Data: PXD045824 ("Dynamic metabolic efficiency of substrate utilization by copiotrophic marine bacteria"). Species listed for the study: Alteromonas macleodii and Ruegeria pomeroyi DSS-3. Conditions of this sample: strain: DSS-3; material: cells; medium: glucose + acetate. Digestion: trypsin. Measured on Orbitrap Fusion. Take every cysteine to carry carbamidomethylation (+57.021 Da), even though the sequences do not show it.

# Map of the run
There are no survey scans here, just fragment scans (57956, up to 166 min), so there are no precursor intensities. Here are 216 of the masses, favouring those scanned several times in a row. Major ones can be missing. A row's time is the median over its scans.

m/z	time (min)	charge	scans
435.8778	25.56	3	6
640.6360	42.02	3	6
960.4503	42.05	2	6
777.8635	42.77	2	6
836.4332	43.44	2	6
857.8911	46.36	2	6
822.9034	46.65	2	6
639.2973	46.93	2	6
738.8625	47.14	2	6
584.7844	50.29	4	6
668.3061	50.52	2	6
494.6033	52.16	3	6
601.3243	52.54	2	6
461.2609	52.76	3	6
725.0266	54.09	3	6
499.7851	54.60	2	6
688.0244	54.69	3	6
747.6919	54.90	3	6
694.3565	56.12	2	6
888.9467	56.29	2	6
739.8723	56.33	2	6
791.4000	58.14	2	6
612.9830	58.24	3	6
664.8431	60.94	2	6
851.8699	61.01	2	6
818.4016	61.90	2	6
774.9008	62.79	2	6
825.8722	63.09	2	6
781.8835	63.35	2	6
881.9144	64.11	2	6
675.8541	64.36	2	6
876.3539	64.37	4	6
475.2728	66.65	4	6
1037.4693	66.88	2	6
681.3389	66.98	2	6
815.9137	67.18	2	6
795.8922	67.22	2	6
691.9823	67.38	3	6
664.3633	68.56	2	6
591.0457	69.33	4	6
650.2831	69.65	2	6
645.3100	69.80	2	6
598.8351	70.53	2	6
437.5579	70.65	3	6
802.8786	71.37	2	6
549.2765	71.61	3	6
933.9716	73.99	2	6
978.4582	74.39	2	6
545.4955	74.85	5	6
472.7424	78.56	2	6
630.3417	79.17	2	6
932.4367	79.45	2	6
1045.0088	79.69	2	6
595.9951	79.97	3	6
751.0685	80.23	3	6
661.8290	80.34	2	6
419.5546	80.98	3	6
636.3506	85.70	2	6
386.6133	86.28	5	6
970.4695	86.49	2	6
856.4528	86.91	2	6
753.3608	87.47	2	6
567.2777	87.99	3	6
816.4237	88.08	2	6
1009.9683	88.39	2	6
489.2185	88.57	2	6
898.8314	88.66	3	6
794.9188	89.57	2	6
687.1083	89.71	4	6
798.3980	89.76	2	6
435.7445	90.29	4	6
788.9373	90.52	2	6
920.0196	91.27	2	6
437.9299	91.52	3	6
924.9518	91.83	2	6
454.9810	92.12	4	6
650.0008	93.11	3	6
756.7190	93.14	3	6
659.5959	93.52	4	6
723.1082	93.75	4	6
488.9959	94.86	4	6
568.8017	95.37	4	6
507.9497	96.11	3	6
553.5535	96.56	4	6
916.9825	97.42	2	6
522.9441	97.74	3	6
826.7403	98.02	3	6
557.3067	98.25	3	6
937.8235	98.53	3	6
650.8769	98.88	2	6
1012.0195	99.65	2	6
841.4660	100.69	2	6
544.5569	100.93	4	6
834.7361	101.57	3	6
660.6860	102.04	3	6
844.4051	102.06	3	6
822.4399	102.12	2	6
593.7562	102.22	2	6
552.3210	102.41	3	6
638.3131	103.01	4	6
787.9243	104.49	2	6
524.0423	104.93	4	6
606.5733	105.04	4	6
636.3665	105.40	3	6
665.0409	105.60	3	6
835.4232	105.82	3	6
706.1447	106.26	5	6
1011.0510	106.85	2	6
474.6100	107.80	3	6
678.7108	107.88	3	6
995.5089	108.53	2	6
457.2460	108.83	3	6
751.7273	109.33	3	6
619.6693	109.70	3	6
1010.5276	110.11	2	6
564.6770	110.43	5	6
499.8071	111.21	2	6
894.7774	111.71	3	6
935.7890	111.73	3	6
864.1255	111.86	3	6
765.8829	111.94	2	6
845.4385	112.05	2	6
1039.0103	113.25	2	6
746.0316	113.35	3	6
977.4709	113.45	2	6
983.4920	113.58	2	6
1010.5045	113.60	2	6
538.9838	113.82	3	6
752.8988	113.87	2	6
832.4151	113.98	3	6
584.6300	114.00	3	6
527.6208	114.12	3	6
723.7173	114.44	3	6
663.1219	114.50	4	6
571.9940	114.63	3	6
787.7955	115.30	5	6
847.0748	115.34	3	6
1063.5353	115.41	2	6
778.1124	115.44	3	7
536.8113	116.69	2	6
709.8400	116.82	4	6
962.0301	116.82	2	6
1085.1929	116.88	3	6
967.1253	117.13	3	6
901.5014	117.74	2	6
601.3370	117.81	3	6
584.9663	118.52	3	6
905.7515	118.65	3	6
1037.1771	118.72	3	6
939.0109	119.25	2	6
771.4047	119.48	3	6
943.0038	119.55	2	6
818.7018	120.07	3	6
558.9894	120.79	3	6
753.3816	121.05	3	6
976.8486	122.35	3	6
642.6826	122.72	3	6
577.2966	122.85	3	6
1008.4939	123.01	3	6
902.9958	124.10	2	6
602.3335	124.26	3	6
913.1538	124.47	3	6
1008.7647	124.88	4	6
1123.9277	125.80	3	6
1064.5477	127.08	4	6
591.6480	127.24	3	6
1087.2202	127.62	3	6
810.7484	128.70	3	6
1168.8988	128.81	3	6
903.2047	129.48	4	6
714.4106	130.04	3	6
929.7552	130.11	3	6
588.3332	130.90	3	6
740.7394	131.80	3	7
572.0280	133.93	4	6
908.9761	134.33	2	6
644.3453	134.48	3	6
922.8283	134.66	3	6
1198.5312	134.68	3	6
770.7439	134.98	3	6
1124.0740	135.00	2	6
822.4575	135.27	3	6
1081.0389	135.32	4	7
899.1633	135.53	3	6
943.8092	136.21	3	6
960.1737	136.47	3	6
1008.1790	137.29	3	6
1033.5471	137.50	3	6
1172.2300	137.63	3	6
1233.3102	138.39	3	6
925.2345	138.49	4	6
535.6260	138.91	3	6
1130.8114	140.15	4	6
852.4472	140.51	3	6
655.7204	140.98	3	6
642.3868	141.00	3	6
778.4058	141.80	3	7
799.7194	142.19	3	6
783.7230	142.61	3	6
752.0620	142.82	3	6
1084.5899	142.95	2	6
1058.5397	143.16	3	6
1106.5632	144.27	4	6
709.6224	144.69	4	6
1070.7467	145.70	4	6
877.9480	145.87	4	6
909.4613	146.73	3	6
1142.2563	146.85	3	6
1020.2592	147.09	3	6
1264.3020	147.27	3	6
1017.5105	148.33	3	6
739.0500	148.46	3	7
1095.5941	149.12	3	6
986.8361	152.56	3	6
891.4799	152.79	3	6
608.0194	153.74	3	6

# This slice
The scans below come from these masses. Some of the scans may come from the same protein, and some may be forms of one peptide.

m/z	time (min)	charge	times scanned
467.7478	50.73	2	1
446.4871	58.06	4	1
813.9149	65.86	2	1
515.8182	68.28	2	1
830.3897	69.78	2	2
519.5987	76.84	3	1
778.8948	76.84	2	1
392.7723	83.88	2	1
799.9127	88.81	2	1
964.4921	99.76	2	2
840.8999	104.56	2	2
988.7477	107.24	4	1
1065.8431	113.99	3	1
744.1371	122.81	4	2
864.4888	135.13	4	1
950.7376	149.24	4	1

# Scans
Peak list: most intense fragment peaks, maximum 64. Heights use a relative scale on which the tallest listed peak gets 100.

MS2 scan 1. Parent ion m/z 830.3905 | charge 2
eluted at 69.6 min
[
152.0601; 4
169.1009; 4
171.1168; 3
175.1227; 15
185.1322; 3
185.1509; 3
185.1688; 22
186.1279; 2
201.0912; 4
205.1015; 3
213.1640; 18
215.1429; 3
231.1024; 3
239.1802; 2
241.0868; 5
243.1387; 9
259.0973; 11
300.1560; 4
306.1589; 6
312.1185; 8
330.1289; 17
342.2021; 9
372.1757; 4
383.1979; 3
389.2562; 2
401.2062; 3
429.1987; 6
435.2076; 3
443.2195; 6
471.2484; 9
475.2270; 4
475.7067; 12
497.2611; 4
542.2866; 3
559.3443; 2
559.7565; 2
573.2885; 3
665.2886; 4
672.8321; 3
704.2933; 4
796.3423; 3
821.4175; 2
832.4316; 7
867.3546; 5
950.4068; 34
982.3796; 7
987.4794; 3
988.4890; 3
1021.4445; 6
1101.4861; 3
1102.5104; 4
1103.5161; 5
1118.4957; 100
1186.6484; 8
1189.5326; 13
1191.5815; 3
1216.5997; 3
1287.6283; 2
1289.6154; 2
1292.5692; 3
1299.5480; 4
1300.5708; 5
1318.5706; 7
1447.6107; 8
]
Peptide candidates:
1) VIEEAPAPGMTEEMR (0.99)
Fragment annotation: 213.16 is b2; 306.16 is y2; 312.12 is EEA-H2O internal; 330.13 is EEA internal; 342.20 is b3; 372.18 is IEE internal; 435.21 is y3; 471.25 is b4; 475.71 is y8^2; 542.29 is b5; 559.76 is y10^2; 665.29 is y5; 796.34 is y6; 950.41 is y8; 1021.44 is y9; 1101.49 is y10-NH3; 1118.50 is y10; 1189.53 is y11; 1300.57 is y12-H2O; 1318.57 is y12; 1447.61 is y13

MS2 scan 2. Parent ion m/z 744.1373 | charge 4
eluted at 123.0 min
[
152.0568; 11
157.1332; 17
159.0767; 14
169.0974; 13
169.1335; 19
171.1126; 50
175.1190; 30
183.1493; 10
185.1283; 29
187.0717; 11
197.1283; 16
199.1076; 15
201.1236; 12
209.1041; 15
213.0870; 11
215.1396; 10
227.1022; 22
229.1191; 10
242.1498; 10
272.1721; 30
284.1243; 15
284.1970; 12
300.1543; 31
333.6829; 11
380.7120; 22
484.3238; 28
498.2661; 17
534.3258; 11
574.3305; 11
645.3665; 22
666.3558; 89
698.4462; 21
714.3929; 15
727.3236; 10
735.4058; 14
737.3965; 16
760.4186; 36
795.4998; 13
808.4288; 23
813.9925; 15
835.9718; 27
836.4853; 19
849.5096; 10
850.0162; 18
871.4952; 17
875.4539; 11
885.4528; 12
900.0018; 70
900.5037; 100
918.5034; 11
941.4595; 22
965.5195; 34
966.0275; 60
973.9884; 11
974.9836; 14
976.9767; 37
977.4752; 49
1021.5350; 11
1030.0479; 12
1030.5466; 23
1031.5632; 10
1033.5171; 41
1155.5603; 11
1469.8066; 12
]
Peptide candidates:
1) HAGFAAGDVDTGLIGRDIDALVAAPAPEPR via the M+1 peak (0.90)
Fragment annotation: 175.12 is y1; 209.10 is b2; 242.15 is VAA internal; 272.17 is y2; 284.20 is GLI internal; 300.15 is IDA internal; 333.68 is y6^2; 498.27 is y4; 666.36 is y6; 727.32 is b8; 737.40 is y7; 808.43 is y8; 941.46 is b19^2; 966.03 is y19^2; 976.98 is b20^2; 977.48 is b20^2 13C; 1033.52 is b21^2

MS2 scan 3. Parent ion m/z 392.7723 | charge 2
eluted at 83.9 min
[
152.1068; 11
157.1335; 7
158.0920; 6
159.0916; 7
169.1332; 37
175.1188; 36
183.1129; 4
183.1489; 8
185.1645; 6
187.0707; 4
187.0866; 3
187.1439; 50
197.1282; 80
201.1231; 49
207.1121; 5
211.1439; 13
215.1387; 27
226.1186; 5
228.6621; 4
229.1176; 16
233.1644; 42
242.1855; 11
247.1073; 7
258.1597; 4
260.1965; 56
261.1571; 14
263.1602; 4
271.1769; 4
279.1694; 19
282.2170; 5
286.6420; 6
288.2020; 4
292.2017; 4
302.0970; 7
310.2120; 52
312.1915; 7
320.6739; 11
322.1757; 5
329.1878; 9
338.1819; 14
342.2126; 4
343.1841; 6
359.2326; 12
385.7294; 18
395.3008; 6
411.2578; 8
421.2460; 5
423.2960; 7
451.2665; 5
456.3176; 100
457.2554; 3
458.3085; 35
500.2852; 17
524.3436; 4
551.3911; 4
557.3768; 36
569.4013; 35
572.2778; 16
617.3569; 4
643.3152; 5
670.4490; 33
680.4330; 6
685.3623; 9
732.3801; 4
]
Peptide candidates: no peptide assigned

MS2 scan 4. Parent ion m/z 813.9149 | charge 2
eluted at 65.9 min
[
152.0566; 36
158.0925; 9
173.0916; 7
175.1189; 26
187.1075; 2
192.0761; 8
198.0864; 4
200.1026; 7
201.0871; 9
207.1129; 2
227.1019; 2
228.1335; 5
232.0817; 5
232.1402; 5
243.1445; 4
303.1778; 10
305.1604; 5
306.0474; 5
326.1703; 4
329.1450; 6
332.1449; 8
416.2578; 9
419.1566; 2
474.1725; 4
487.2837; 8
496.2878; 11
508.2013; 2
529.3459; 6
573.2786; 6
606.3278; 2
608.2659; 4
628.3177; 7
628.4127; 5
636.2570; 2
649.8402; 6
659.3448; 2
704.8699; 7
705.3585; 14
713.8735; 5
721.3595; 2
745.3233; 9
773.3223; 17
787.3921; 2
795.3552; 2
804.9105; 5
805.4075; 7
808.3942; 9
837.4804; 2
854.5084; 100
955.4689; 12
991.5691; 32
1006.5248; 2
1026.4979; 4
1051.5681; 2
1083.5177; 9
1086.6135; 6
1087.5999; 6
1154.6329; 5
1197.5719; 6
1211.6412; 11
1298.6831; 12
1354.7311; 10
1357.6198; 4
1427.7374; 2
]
Peptide candidates:
1) AEQSGYHPEVILAGR (0.99)
Fragment annotation: 158.09 is y1-NH3; 173.09 is a2; 175.12 is y1; 201.09 is b2; 227.10 is PE internal; 232.14 is y2; 303.18 is y3; 326.17 is PEV internal; 329.15 is b3; 416.26 is y4; 487.28 is y9-H2O^2; 496.29 is y9^2; 529.35 is y5; 606.33 is y11^2; 608.27 is a6; 628.41 is y6; 636.26 is b6; 649.84 is y12^2; 704.87 is y13-H2O^2; 705.36 is y13-NH3^2; 713.87 is y13^2; 745.32 is a7; 773.32 is b7; 804.91 is prec-H2O^2; 805.41 is prec-NH3^2; 837.48 is y8-NH3; 854.51 is y8; 991.57 is y9; 1154.63 is y10; 1211.64 is y11; 1298.68 is y12
Likely co-fragmented peptide: AAGACNGAFSTTACLR/2 at m/z 814.37, with 200.10 is b3; 808.39 is y7; 955.47 is y8; 1026.50 is y9; 1083.52 is y10; 1197.57 is y11

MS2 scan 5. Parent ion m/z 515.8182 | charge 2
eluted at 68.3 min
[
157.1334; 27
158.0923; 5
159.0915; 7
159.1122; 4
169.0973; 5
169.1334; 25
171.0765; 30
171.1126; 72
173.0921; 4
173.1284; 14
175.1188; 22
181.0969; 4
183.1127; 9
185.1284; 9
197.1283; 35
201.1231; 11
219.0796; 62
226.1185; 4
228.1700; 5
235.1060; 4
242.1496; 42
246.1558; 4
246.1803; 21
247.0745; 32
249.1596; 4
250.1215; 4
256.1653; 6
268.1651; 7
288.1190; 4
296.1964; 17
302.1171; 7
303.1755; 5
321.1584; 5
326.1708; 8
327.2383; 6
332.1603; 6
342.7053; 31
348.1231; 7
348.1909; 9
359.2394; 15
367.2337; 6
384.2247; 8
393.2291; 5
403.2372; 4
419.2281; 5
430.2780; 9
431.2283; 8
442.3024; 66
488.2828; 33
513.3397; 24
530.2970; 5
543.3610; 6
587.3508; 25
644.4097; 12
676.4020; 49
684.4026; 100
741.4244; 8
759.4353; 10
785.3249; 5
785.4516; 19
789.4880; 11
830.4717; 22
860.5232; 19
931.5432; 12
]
Peptide candidates:
1) VAAIYAPVVK (0.99)
Fragment annotation: 171.11 is b2; 228.17 is y2-H2O; 242.15 is b3; 246.18 is y2; 256.17 is AAI internal; 268.17 is APV internal; 296.20 is PVV internal; 327.24 is y3-H2O; 332.16 is YAP internal; 348.19 is AIY internal; 367.23 is APVV internal; 419.23 is AAIY internal; 431.23 is YAPV internal; 442.30 is y4; 513.34 is y5; 676.40 is y6; 785.45 is b8; 789.49 is y7; 860.52 is y8
Likely co-fragmented peptide: VTADTIAALR/2 at m/z 515.80, with 175.12 is y1; 201.12 is b2; 359.24 is y3; 430.28 is y4; 543.36 is y5; 644.41 is y6; 759.44 is y7; 830.47 is y8

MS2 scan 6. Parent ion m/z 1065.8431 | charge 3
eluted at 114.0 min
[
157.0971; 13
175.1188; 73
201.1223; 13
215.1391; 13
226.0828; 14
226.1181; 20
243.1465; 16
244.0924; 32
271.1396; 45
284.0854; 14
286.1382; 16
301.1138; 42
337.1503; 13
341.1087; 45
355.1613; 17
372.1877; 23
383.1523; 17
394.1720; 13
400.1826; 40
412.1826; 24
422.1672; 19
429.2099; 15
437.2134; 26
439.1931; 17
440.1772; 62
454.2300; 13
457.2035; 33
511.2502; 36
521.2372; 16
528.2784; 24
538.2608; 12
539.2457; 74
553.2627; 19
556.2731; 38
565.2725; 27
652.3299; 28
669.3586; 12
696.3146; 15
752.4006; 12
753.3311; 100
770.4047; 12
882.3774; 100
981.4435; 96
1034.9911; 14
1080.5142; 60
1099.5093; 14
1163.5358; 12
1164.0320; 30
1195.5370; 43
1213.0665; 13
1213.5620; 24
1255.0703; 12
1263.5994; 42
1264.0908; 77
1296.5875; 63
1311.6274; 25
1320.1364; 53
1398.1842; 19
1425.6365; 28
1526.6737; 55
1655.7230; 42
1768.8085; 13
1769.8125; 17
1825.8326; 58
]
Peptide candidates: unidentified
Part of the spectrum fits: VGNEGVITVEENKGLETETDVVEGMQFDR/3 at m/z 1065.51, with 157.10 is b2; 175.12 is y1; 271.14 is b3; 400.18 is b4; 437.21 is y3; 457.20 is b5; 556.27 is b6; 565.27 is y4; 669.36 is b7; 696.31 is y5; 753.33 is y6; 770.40 is b8; 882.38 is y7; 981.44 is y8; 1080.51 is y9; 1195.54 is y10; 1296.59 is y11; 1425.64 is y12; 1526.67 is y13; 1655.72 is y14; 1768.81 is y15; 1825.83 is y16

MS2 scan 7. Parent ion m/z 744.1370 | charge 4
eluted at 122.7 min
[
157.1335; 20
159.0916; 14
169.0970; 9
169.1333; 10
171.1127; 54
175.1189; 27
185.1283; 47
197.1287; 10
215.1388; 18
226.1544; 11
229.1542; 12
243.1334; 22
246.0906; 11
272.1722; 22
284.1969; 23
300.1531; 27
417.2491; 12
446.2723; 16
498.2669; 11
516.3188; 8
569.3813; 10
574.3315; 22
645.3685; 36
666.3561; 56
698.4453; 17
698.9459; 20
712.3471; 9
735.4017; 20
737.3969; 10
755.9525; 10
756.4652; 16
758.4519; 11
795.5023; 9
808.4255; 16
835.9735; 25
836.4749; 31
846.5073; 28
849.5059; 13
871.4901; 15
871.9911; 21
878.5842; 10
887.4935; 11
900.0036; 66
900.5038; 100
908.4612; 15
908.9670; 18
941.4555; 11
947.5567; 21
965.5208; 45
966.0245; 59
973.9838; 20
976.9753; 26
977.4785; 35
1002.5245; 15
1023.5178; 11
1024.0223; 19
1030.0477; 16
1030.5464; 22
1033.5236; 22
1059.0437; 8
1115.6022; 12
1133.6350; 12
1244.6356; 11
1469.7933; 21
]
Peptide candidates:
1) HAGFAAGDVDTGLIGRDIDALVAAPAPEPR via the M+1 peak (0.90)
Fragment annotation: 175.12 is y1; 272.17 is y2; 284.20 is GLI internal; 300.15 is IDA internal; 498.27 is y4; 666.36 is y6; 737.40 is y7; 808.43 is y8; 871.99 is y17-H2O^2; 941.46 is b19^2; 966.02 is y19^2; 976.98 is b20^2; 977.48 is b20^2 13C; 1033.52 is b21^2

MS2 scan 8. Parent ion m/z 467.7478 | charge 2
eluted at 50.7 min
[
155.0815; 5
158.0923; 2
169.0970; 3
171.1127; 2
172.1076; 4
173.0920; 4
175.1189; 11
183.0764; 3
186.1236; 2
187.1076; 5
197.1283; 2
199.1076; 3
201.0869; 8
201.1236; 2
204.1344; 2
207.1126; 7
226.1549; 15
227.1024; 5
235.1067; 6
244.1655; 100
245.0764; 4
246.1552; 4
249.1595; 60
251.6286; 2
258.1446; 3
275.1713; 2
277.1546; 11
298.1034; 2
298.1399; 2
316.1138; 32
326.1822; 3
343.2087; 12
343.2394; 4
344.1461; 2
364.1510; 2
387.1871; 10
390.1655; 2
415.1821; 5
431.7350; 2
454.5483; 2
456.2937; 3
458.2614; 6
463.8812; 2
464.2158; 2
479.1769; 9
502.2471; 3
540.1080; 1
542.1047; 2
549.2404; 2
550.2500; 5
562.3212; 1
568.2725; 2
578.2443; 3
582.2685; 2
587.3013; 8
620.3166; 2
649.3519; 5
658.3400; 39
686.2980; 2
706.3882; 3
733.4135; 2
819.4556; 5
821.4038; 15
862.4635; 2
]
Peptide candidates:
1) LYAEDVPK (0.99)
Fragment annotation: 173.09 is AE-CO internal; 183.08 is AE-H2O internal; 197.13 is VP internal; 201.09 is AE internal; 207.11 is YA-CO internal; 226.15 is y2-H2O; 235.11 is YA internal; 244.17 is y2; 245.08 is ED internal; 249.16 is a2; 277.15 is b2; 298.10 is AED-H2O internal; 316.11 is AED internal; 344.15 is EDV internal; 364.15 is YAE internal; 415.18 is AEDV internal; 458.26 is y4; 479.18 is YAED internal; 587.30 is y5; 658.34 is y6; 821.40 is y7

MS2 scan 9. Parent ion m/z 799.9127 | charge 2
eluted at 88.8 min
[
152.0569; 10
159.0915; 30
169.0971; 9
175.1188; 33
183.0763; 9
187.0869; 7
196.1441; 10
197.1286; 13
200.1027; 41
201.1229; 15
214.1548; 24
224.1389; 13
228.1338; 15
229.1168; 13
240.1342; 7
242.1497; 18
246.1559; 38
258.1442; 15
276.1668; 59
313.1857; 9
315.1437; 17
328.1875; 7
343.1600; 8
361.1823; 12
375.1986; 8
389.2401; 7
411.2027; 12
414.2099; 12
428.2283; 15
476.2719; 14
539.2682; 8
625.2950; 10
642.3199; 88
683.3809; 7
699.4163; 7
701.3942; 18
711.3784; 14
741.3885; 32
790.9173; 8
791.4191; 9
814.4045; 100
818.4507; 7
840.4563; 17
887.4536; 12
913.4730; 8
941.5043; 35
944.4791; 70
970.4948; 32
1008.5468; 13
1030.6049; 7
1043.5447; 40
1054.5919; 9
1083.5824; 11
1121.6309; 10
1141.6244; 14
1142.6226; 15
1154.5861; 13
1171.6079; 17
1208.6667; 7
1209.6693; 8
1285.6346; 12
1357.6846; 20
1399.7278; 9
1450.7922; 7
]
Peptide candidates:
1) QLWQVGADQVVAER (0.90)
Fragment annotation: 159.09 is immonium W; 175.12 is y1; 214.15 is a2; 224.14 is b2-H2O; 228.13 is VGA internal; 242.15 is b2; 343.16 is DQV internal; 375.20 is y3; 411.20 is b3-NH3; 414.21 is WQV internal; 428.23 is b3; 683.38 is y6-H2O; 701.39 is y6; 790.92 is prec-H2O^2; 791.42 is prec-H2O^2 13C; 887.45 is y8; 944.48 is y9; 1043.54 is y10; 1154.59 is y11-NH3; 1171.61 is y11; 1357.68 is y12
Likely co-fragmented peptide: LDVQSLTVVPPGDTR/2 at m/z 798.93, with 229.12 is b2; 276.17 is y2; 328.19 is b3; 642.32 is y6; 741.39 is y7; 840.46 is y8; 941.50 is y9; 1054.59 is y10; 1141.62 is y11

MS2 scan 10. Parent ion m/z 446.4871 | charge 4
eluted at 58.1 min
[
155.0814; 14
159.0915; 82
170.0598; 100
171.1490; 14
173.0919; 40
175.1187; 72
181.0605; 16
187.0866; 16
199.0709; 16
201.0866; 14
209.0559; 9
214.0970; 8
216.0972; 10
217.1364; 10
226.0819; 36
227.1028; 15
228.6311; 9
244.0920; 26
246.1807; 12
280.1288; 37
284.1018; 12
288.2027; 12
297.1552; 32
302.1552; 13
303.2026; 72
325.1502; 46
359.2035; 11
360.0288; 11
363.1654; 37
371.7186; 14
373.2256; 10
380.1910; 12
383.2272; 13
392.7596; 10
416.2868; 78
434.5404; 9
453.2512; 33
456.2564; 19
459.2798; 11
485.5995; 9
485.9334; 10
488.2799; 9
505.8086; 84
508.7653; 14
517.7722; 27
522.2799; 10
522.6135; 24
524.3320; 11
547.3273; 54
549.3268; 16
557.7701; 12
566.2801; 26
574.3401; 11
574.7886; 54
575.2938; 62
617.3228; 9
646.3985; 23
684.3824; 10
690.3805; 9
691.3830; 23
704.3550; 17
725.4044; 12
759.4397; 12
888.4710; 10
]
Relative to scan 4, this peptide measures about 156.10 Da heavier. The peaks in common include scan 4's b2 and y1. Shifted by that mass, divided by the ion's charge: scan 4's y3 to 459.28 (y4 here), y9^2 to 574.34 (y10^2 here), y11^2 to 684.38 (y12^2 here).
Peptide candidates:
1) AEQSGYHPEVILAGRR (0.99)
Fragment annotation: 173.09 is a2; 175.12 is y1; 201.09 is b2; 383.23 is y10^3; 392.76 is y7^2; 459.28 is y4; 485.60 is y13^3; 485.93 is y13^3 13C; 505.81 is y9^2; 574.34 is y10^2; 684.38 is y12^2

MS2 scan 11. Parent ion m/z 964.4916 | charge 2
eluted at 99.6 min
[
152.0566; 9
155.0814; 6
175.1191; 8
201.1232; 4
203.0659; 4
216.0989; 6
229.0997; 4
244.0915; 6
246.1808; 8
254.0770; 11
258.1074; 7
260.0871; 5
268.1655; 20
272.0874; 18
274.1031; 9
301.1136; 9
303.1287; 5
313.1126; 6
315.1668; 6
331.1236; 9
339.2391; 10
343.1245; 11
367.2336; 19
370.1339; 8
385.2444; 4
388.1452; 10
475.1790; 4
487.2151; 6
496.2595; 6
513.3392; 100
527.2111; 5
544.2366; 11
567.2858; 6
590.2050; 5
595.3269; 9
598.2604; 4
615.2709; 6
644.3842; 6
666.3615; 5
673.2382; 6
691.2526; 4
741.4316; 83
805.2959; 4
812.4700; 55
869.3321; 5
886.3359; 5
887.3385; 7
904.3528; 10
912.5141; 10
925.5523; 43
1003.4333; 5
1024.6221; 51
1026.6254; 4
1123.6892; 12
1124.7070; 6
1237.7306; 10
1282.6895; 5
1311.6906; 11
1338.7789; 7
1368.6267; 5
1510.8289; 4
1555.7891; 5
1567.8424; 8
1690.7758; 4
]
Peptide candidates:
1) DSSAGGDTNVVLAPMPGLVK (0.99)
Fragment annotation: 155.08 is PG internal; 203.07 is b2; 216.10 is TN internal; 229.10 is PM internal; 246.18 is y2; 268.17 is PGL internal; 272.09 is b3-H2O; 274.10 is GDT internal; 301.11 is AGGD internal; 303.13 is SSAG internal; 313.11 is DTN-H2O internal; 315.17 is TNV internal; 331.12 is DTN internal; 343.12 is b4-H2O; 367.23 is PGLV internal; 388.15 is GDTN internal; 475.18 is b6; 496.26 is PMPGL internal; 513.34 is y5; 590.21 is b7; 595.33 is PMPGLV internal; 644.38 is y6; 673.24 is b8-H2O; 691.25 is b8; 741.43 is y7; 805.30 is b9; 812.47 is y8; 887.34 is b10-NH3; 925.55 is y9; 1003.43 is b11; 1024.62 is y10; 1123.69 is y11; 1237.73 is y12; 1338.78 is y13; 1510.83 is y15; 1567.84 is y16

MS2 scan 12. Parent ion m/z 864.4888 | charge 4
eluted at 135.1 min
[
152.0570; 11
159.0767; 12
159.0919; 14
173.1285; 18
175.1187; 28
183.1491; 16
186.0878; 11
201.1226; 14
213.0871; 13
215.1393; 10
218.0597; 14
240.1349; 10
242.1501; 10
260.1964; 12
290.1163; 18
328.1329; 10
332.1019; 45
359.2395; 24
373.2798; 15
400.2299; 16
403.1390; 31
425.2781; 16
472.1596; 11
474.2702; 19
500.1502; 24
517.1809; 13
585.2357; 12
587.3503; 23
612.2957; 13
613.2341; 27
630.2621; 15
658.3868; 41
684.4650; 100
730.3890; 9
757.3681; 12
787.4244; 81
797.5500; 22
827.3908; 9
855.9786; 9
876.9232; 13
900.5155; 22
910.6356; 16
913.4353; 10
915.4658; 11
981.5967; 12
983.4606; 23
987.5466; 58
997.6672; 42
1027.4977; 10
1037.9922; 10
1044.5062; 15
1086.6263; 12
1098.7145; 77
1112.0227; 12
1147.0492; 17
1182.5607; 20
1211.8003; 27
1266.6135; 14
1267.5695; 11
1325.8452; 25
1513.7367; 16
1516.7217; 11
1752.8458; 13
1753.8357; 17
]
Peptide candidates: no peptide assigned
Part of the spectrum fits: TGMLDADGNVRDLSAHVPDLSGAAVSIEALDALR/4 at m/z 863.19, with 159.08 is b2; 175.12 is y1; 290.12 is b3; 359.24 is y3; 474.27 is y4; 587.35 is y5; 658.39 is y6; 900.52 is y8; 987.55 is y9

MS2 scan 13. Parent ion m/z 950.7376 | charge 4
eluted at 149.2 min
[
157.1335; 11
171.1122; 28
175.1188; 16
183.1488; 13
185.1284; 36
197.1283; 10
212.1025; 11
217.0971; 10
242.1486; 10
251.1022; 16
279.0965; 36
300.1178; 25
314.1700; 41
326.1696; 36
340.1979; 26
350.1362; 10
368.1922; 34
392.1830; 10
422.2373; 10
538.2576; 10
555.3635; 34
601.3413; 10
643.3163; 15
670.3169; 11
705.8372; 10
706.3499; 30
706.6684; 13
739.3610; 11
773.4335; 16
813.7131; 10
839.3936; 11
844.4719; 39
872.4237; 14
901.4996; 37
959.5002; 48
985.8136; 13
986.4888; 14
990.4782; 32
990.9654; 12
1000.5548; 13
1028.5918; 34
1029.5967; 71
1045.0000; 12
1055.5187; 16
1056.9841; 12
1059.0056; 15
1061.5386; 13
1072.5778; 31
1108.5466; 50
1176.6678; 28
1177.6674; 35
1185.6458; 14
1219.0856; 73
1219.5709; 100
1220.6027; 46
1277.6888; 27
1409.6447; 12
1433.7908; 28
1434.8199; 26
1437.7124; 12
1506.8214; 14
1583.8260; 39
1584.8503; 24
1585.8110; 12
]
Peptide candidates: not identified

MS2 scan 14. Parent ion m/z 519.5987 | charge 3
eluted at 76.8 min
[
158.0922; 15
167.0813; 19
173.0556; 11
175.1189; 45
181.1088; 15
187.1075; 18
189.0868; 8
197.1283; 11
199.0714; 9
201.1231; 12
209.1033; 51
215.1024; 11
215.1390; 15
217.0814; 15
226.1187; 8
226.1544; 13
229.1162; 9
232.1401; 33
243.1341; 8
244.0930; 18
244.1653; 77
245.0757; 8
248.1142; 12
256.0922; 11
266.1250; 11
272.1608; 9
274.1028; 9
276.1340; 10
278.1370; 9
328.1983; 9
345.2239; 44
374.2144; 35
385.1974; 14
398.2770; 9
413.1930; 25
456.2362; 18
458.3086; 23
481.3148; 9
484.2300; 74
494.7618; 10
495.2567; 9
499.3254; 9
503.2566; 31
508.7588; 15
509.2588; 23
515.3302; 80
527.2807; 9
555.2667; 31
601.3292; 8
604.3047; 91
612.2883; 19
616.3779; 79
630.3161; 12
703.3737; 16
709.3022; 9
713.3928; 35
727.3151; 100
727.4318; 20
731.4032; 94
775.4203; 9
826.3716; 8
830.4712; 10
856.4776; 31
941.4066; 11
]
Peptide candidates:
1) HAGFAAGDVDTGLIGR (0.99)
Fragment annotation: 158.09 is y1-NH3; 173.06 is GD internal; 175.12 is y1; 181.11 is a2; 187.11 is DV-CO internal; 189.09 is DT-CO internal; 199.07 is DT-H2O internal; 209.10 is b2; 215.10 is DV internal; 217.08 is DT internal; 232.14 is y2; 244.09 is AGD internal; 248.11 is b3-H2O; 256.09 is DTG-H2O internal; 266.13 is b3; 272.16 is TGL internal; 274.10 is DTG internal; 276.13 is AGF internal; 278.14 is b6^2; 328.20 is y3-NH3; 345.22 is y3; 385.20 is a4; 413.19 is b4; 456.24 is a5; 458.31 is y4; 484.23 is b5; 515.33 is y5; 555.27 is b6; 612.29 is b7; 616.38 is y6; 709.30 is b8-H2O; 713.39 is y7-H2O; 727.32 is b8; 731.40 is y7; 830.47 is y8; 941.41 is b10

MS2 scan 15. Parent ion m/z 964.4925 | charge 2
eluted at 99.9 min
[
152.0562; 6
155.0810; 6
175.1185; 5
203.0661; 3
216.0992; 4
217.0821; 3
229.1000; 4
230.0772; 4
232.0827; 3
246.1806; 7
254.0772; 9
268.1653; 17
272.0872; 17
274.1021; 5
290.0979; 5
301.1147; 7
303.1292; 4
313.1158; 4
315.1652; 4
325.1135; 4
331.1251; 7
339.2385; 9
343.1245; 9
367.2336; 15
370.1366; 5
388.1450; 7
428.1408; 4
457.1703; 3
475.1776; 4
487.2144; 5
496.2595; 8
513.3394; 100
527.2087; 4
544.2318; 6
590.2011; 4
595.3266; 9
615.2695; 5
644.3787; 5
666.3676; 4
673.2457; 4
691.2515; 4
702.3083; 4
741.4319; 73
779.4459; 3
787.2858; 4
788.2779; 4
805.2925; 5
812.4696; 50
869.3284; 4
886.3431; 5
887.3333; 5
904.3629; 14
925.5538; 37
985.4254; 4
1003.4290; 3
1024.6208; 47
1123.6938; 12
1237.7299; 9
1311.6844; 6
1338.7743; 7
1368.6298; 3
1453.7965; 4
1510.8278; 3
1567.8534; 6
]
Same precursor as scan 11 and at about the same time. Recurring here: that scan's y8, y9, y10, y11, y12, y13, y15 and y16.
Peptide candidates:
1) DSSAGGDTNVVLAPMPGLVK (0.99)
Fragment annotation: 155.08 is PG internal; 203.07 is b2; 216.10 is TN internal; 217.08 is DT internal; 229.10 is PM internal; 230.08 is GGD internal; 246.18 is y2; 268.17 is PGL internal; 272.09 is b3-H2O; 274.10 is GDT internal; 290.10 is b3; 301.11 is AGGD internal; 303.13 is SSAG internal; 313.12 is DTN-H2O internal; 315.17 is TNV internal; 331.13 is DTN internal; 343.12 is b4-H2O; 367.23 is PGLV internal; 388.15 is GDTN internal; 457.17 is b6-H2O; 475.18 is b6; 496.26 is PMPGL internal; 513.34 is y5; 590.20 is b7; 595.33 is PMPGLV internal; 644.38 is y6; 673.25 is b8-H2O; 691.25 is b8; 741.43 is y7; 787.29 is b9-H2O; 805.29 is b9; 812.47 is y8; 887.33 is b10-NH3; 904.36 is b10; 925.55 is y9; 985.43 is b11-H2O; 1003.43 is b11; 1024.62 is y10; 1123.69 is y11; 1237.73 is y12; 1338.77 is y13; 1453.80 is y14; 1510.83 is y15; 1567.85 is y16

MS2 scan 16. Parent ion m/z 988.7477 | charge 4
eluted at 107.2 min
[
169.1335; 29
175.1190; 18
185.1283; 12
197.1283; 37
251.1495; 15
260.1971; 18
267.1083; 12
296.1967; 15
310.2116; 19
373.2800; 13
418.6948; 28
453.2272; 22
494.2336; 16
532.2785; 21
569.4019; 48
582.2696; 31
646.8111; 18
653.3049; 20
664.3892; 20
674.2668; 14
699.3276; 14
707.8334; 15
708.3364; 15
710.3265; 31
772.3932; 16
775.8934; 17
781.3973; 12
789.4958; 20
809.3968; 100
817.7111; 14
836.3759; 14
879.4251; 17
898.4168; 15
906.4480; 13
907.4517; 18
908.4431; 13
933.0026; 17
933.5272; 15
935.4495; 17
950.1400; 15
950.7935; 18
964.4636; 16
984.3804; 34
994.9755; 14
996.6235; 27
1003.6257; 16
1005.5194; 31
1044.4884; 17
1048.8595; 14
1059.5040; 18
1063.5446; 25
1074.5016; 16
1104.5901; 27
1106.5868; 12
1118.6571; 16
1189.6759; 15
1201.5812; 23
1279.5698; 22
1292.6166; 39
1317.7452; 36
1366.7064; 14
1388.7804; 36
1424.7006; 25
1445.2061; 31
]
Peptide candidates:
1) ALMHEAGVPVVPGYHGDNQDPEHLAGAADTIGYPVLIK (0.99)
Fragment annotation: 169.13 is VP-CO internal; 185.13 is b2; 197.13 is VP internal; 251.15 is HL internal; 260.20 is y2; 267.11 is HE internal; 296.20 is VPV internal; 310.21 is PVL internal; 373.28 is y3; 453.23 is b4; 569.40 is y5; 582.27 is b5; 653.30 is b6; 710.33 is b7; 789.50 is y7; 809.40 is b8; 817.71 is b23^3; 906.45 is b9; 933.00 is y18^2; 950.14 is y27^3; 1003.63 is y9; 1005.52 is b10; 1044.49 is b20^2; 1104.59 is b11; 1118.66 is y10; 1189.68 is y11; 1317.75 is y13; 1388.78 is y14; 1424.70 is y27^2

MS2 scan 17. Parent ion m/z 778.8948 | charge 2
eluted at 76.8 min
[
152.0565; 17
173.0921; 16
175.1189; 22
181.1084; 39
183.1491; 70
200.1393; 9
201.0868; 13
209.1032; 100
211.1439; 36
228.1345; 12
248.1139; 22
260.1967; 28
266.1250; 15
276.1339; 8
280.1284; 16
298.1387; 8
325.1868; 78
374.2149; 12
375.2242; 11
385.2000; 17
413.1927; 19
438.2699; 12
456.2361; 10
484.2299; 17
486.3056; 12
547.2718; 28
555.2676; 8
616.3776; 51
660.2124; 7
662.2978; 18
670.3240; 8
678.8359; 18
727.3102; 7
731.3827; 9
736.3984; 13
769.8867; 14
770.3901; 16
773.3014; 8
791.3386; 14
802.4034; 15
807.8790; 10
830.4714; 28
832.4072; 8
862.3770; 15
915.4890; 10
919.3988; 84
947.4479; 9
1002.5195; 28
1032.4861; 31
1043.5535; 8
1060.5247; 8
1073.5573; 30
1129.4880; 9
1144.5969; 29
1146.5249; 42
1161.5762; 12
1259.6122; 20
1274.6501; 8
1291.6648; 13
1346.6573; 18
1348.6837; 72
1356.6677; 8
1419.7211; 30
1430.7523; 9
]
Same neutral mass as scan 14, in a different charge state and at about the same time. The peaks in common include scan 14's b3, b4, b5, b6, b8, y1, y6 and y8.
Peptide candidates:
1) HAGFAAGDVDTGLIGR (0.99)
Fragment annotation: 175.12 is y1; 181.11 is a2; 209.10 is b2; 248.11 is b3-H2O; 266.13 is b3; 276.13 is AGF internal; 385.20 is a4; 413.19 is b4; 456.24 is a5; 484.23 is b5; 555.27 is b6; 616.38 is y6; 727.31 is b8; 769.89 is prec-H2O^2; 770.39 is prec-H2O^2 13C; 830.47 is y8; 1002.52 is y10; 1073.56 is y11; 1144.60 is y12; 1291.66 is y13; 1348.68 is y14; 1419.72 is y15
Likely co-fragmented peptide: EAPLNLGAEDGDDLK/2 at m/z 778.87, with 201.09 is b2; 260.20 is y2; 298.14 is b3; 375.22 is y3; 547.27 is y5; 662.30 is y6; 791.34 is y7; 862.38 is y8; 919.40 is y9; 1032.49 is y10; 1146.52 is y11; 1259.61 is y12; 1356.67 is y13

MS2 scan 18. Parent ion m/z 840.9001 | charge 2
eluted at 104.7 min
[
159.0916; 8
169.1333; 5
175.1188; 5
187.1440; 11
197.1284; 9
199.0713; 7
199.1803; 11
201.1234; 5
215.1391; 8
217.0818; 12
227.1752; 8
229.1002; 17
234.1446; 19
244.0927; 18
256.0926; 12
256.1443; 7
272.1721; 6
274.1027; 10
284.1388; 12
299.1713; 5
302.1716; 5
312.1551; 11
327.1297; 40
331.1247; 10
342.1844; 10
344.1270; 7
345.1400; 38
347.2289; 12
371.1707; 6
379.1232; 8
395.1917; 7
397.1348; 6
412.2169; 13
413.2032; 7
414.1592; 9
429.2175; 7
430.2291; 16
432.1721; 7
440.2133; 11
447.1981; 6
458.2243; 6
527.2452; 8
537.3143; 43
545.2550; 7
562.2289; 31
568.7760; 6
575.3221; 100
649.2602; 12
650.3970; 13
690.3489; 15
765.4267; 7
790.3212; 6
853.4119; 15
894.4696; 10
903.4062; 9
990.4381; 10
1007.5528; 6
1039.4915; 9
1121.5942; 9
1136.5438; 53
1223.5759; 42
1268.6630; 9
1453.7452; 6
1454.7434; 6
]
Peptide candidates:
1) AGDTISPWYDPMISK (0.99)
Fragment annotation: 159.09 is immonium W; 187.14 is TI-CO internal; 197.13 is TI-H2O internal; 199.07 is DT-H2O internal; 201.12 is IS internal; 215.14 is TI internal; 217.08 is DT internal; 229.10 is PM internal; 234.14 is y2; 244.09 is b3; 256.09 is GDT-H2O internal; 256.14 is PW-CO internal; 274.10 is GDT internal; 284.14 is PW internal; 302.17 is TIS internal; 327.13 is b4-H2O; 342.18 is PMI internal; 344.13 is DPM internal; 345.14 is b4; 347.23 is y3; 371.17 is SPW internal; 429.22 is PMIS internal; 430.23 is a5; 440.21 is b5-H2O; 458.22 is b5; 527.25 is b6-H2O; 545.26 is b6; 562.23 is PWYD internal; 568.78 is y9^2; 575.32 is y5; 690.35 is y6; 790.32 is PWYDPM internal; 853.41 is y7; 1039.49 is y8; 1136.54 is y9; 1223.58 is y10
Likely co-fragmented peptide: ILGQFNLEDIPPAPR/2 at m/z 840.46, with 175.12 is y1; 227.18 is b2; 272.17 is y2; 537.31 is y5; 650.40 is y6; 765.43 is y7; 894.47 is y8; 1007.55 is y9; 1121.59 is y10; 1268.66 is y11; 1453.75 is y13

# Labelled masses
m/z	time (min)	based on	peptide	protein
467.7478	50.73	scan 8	LYAEDVPK	mccA
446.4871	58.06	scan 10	AEQSGYHPEVILAGRR	UDP-glucose/GDP-mannose dehydrogenase family protein (Q5LVY8)
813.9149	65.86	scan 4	AEQSGYHPEVILAGR	UDP-glucose/GDP-mannose dehydrogenase family protein (Q5LVY8)
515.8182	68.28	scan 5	VAAIYAPVVK	UDP-glucose/GDP-mannose dehydrogenase family protein (Q5LVY8)
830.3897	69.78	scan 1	VIEEAPAPGMTEEMR	mccA
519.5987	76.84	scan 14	HAGFAAGDVDTGLIGR	mccA
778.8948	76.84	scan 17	HAGFAAGDVDTGLIGR	mccA
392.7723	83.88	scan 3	not assigned	-
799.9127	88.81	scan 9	QLWQVGADQVVAER	mccA
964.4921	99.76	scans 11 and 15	DSSAGGDTNVVLAPMPGLVK	mccA
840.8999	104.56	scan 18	AGDTISPWYDPMISK	mccA
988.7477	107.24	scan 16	ALMHEAGVPVVPGYHGDNQDPEHLAGAADTIGYPVLIK	mccA
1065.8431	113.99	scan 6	not assigned	-
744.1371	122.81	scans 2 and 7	HAGFAAGDVDTGLIGRDIDALVAAPAPEPR via the M+1 peak	mccA
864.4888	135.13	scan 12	not assigned	-
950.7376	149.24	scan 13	not assigned	-

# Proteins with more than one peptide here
- Scans 1, 2, 7, 8, 9, 11, 14, 15, 16, 17 and 18: 8 peptides of Methylcrotonyl-CoA carboxylase, alpha subunit (mccA, Q5LPR0). These scans cover residues 121-158, 237-251, 343-350, 376-390, 430-459, 511-524 and 565-584 of its 645 residues.
- Scans 4, 5 and 10: 3 peptides of UDP-glucose/GDP-mannose dehydrogenase family protein (SPO0556, Q5LVY8). These scans cover residues 194-203 and 284-299 of its 436 residues.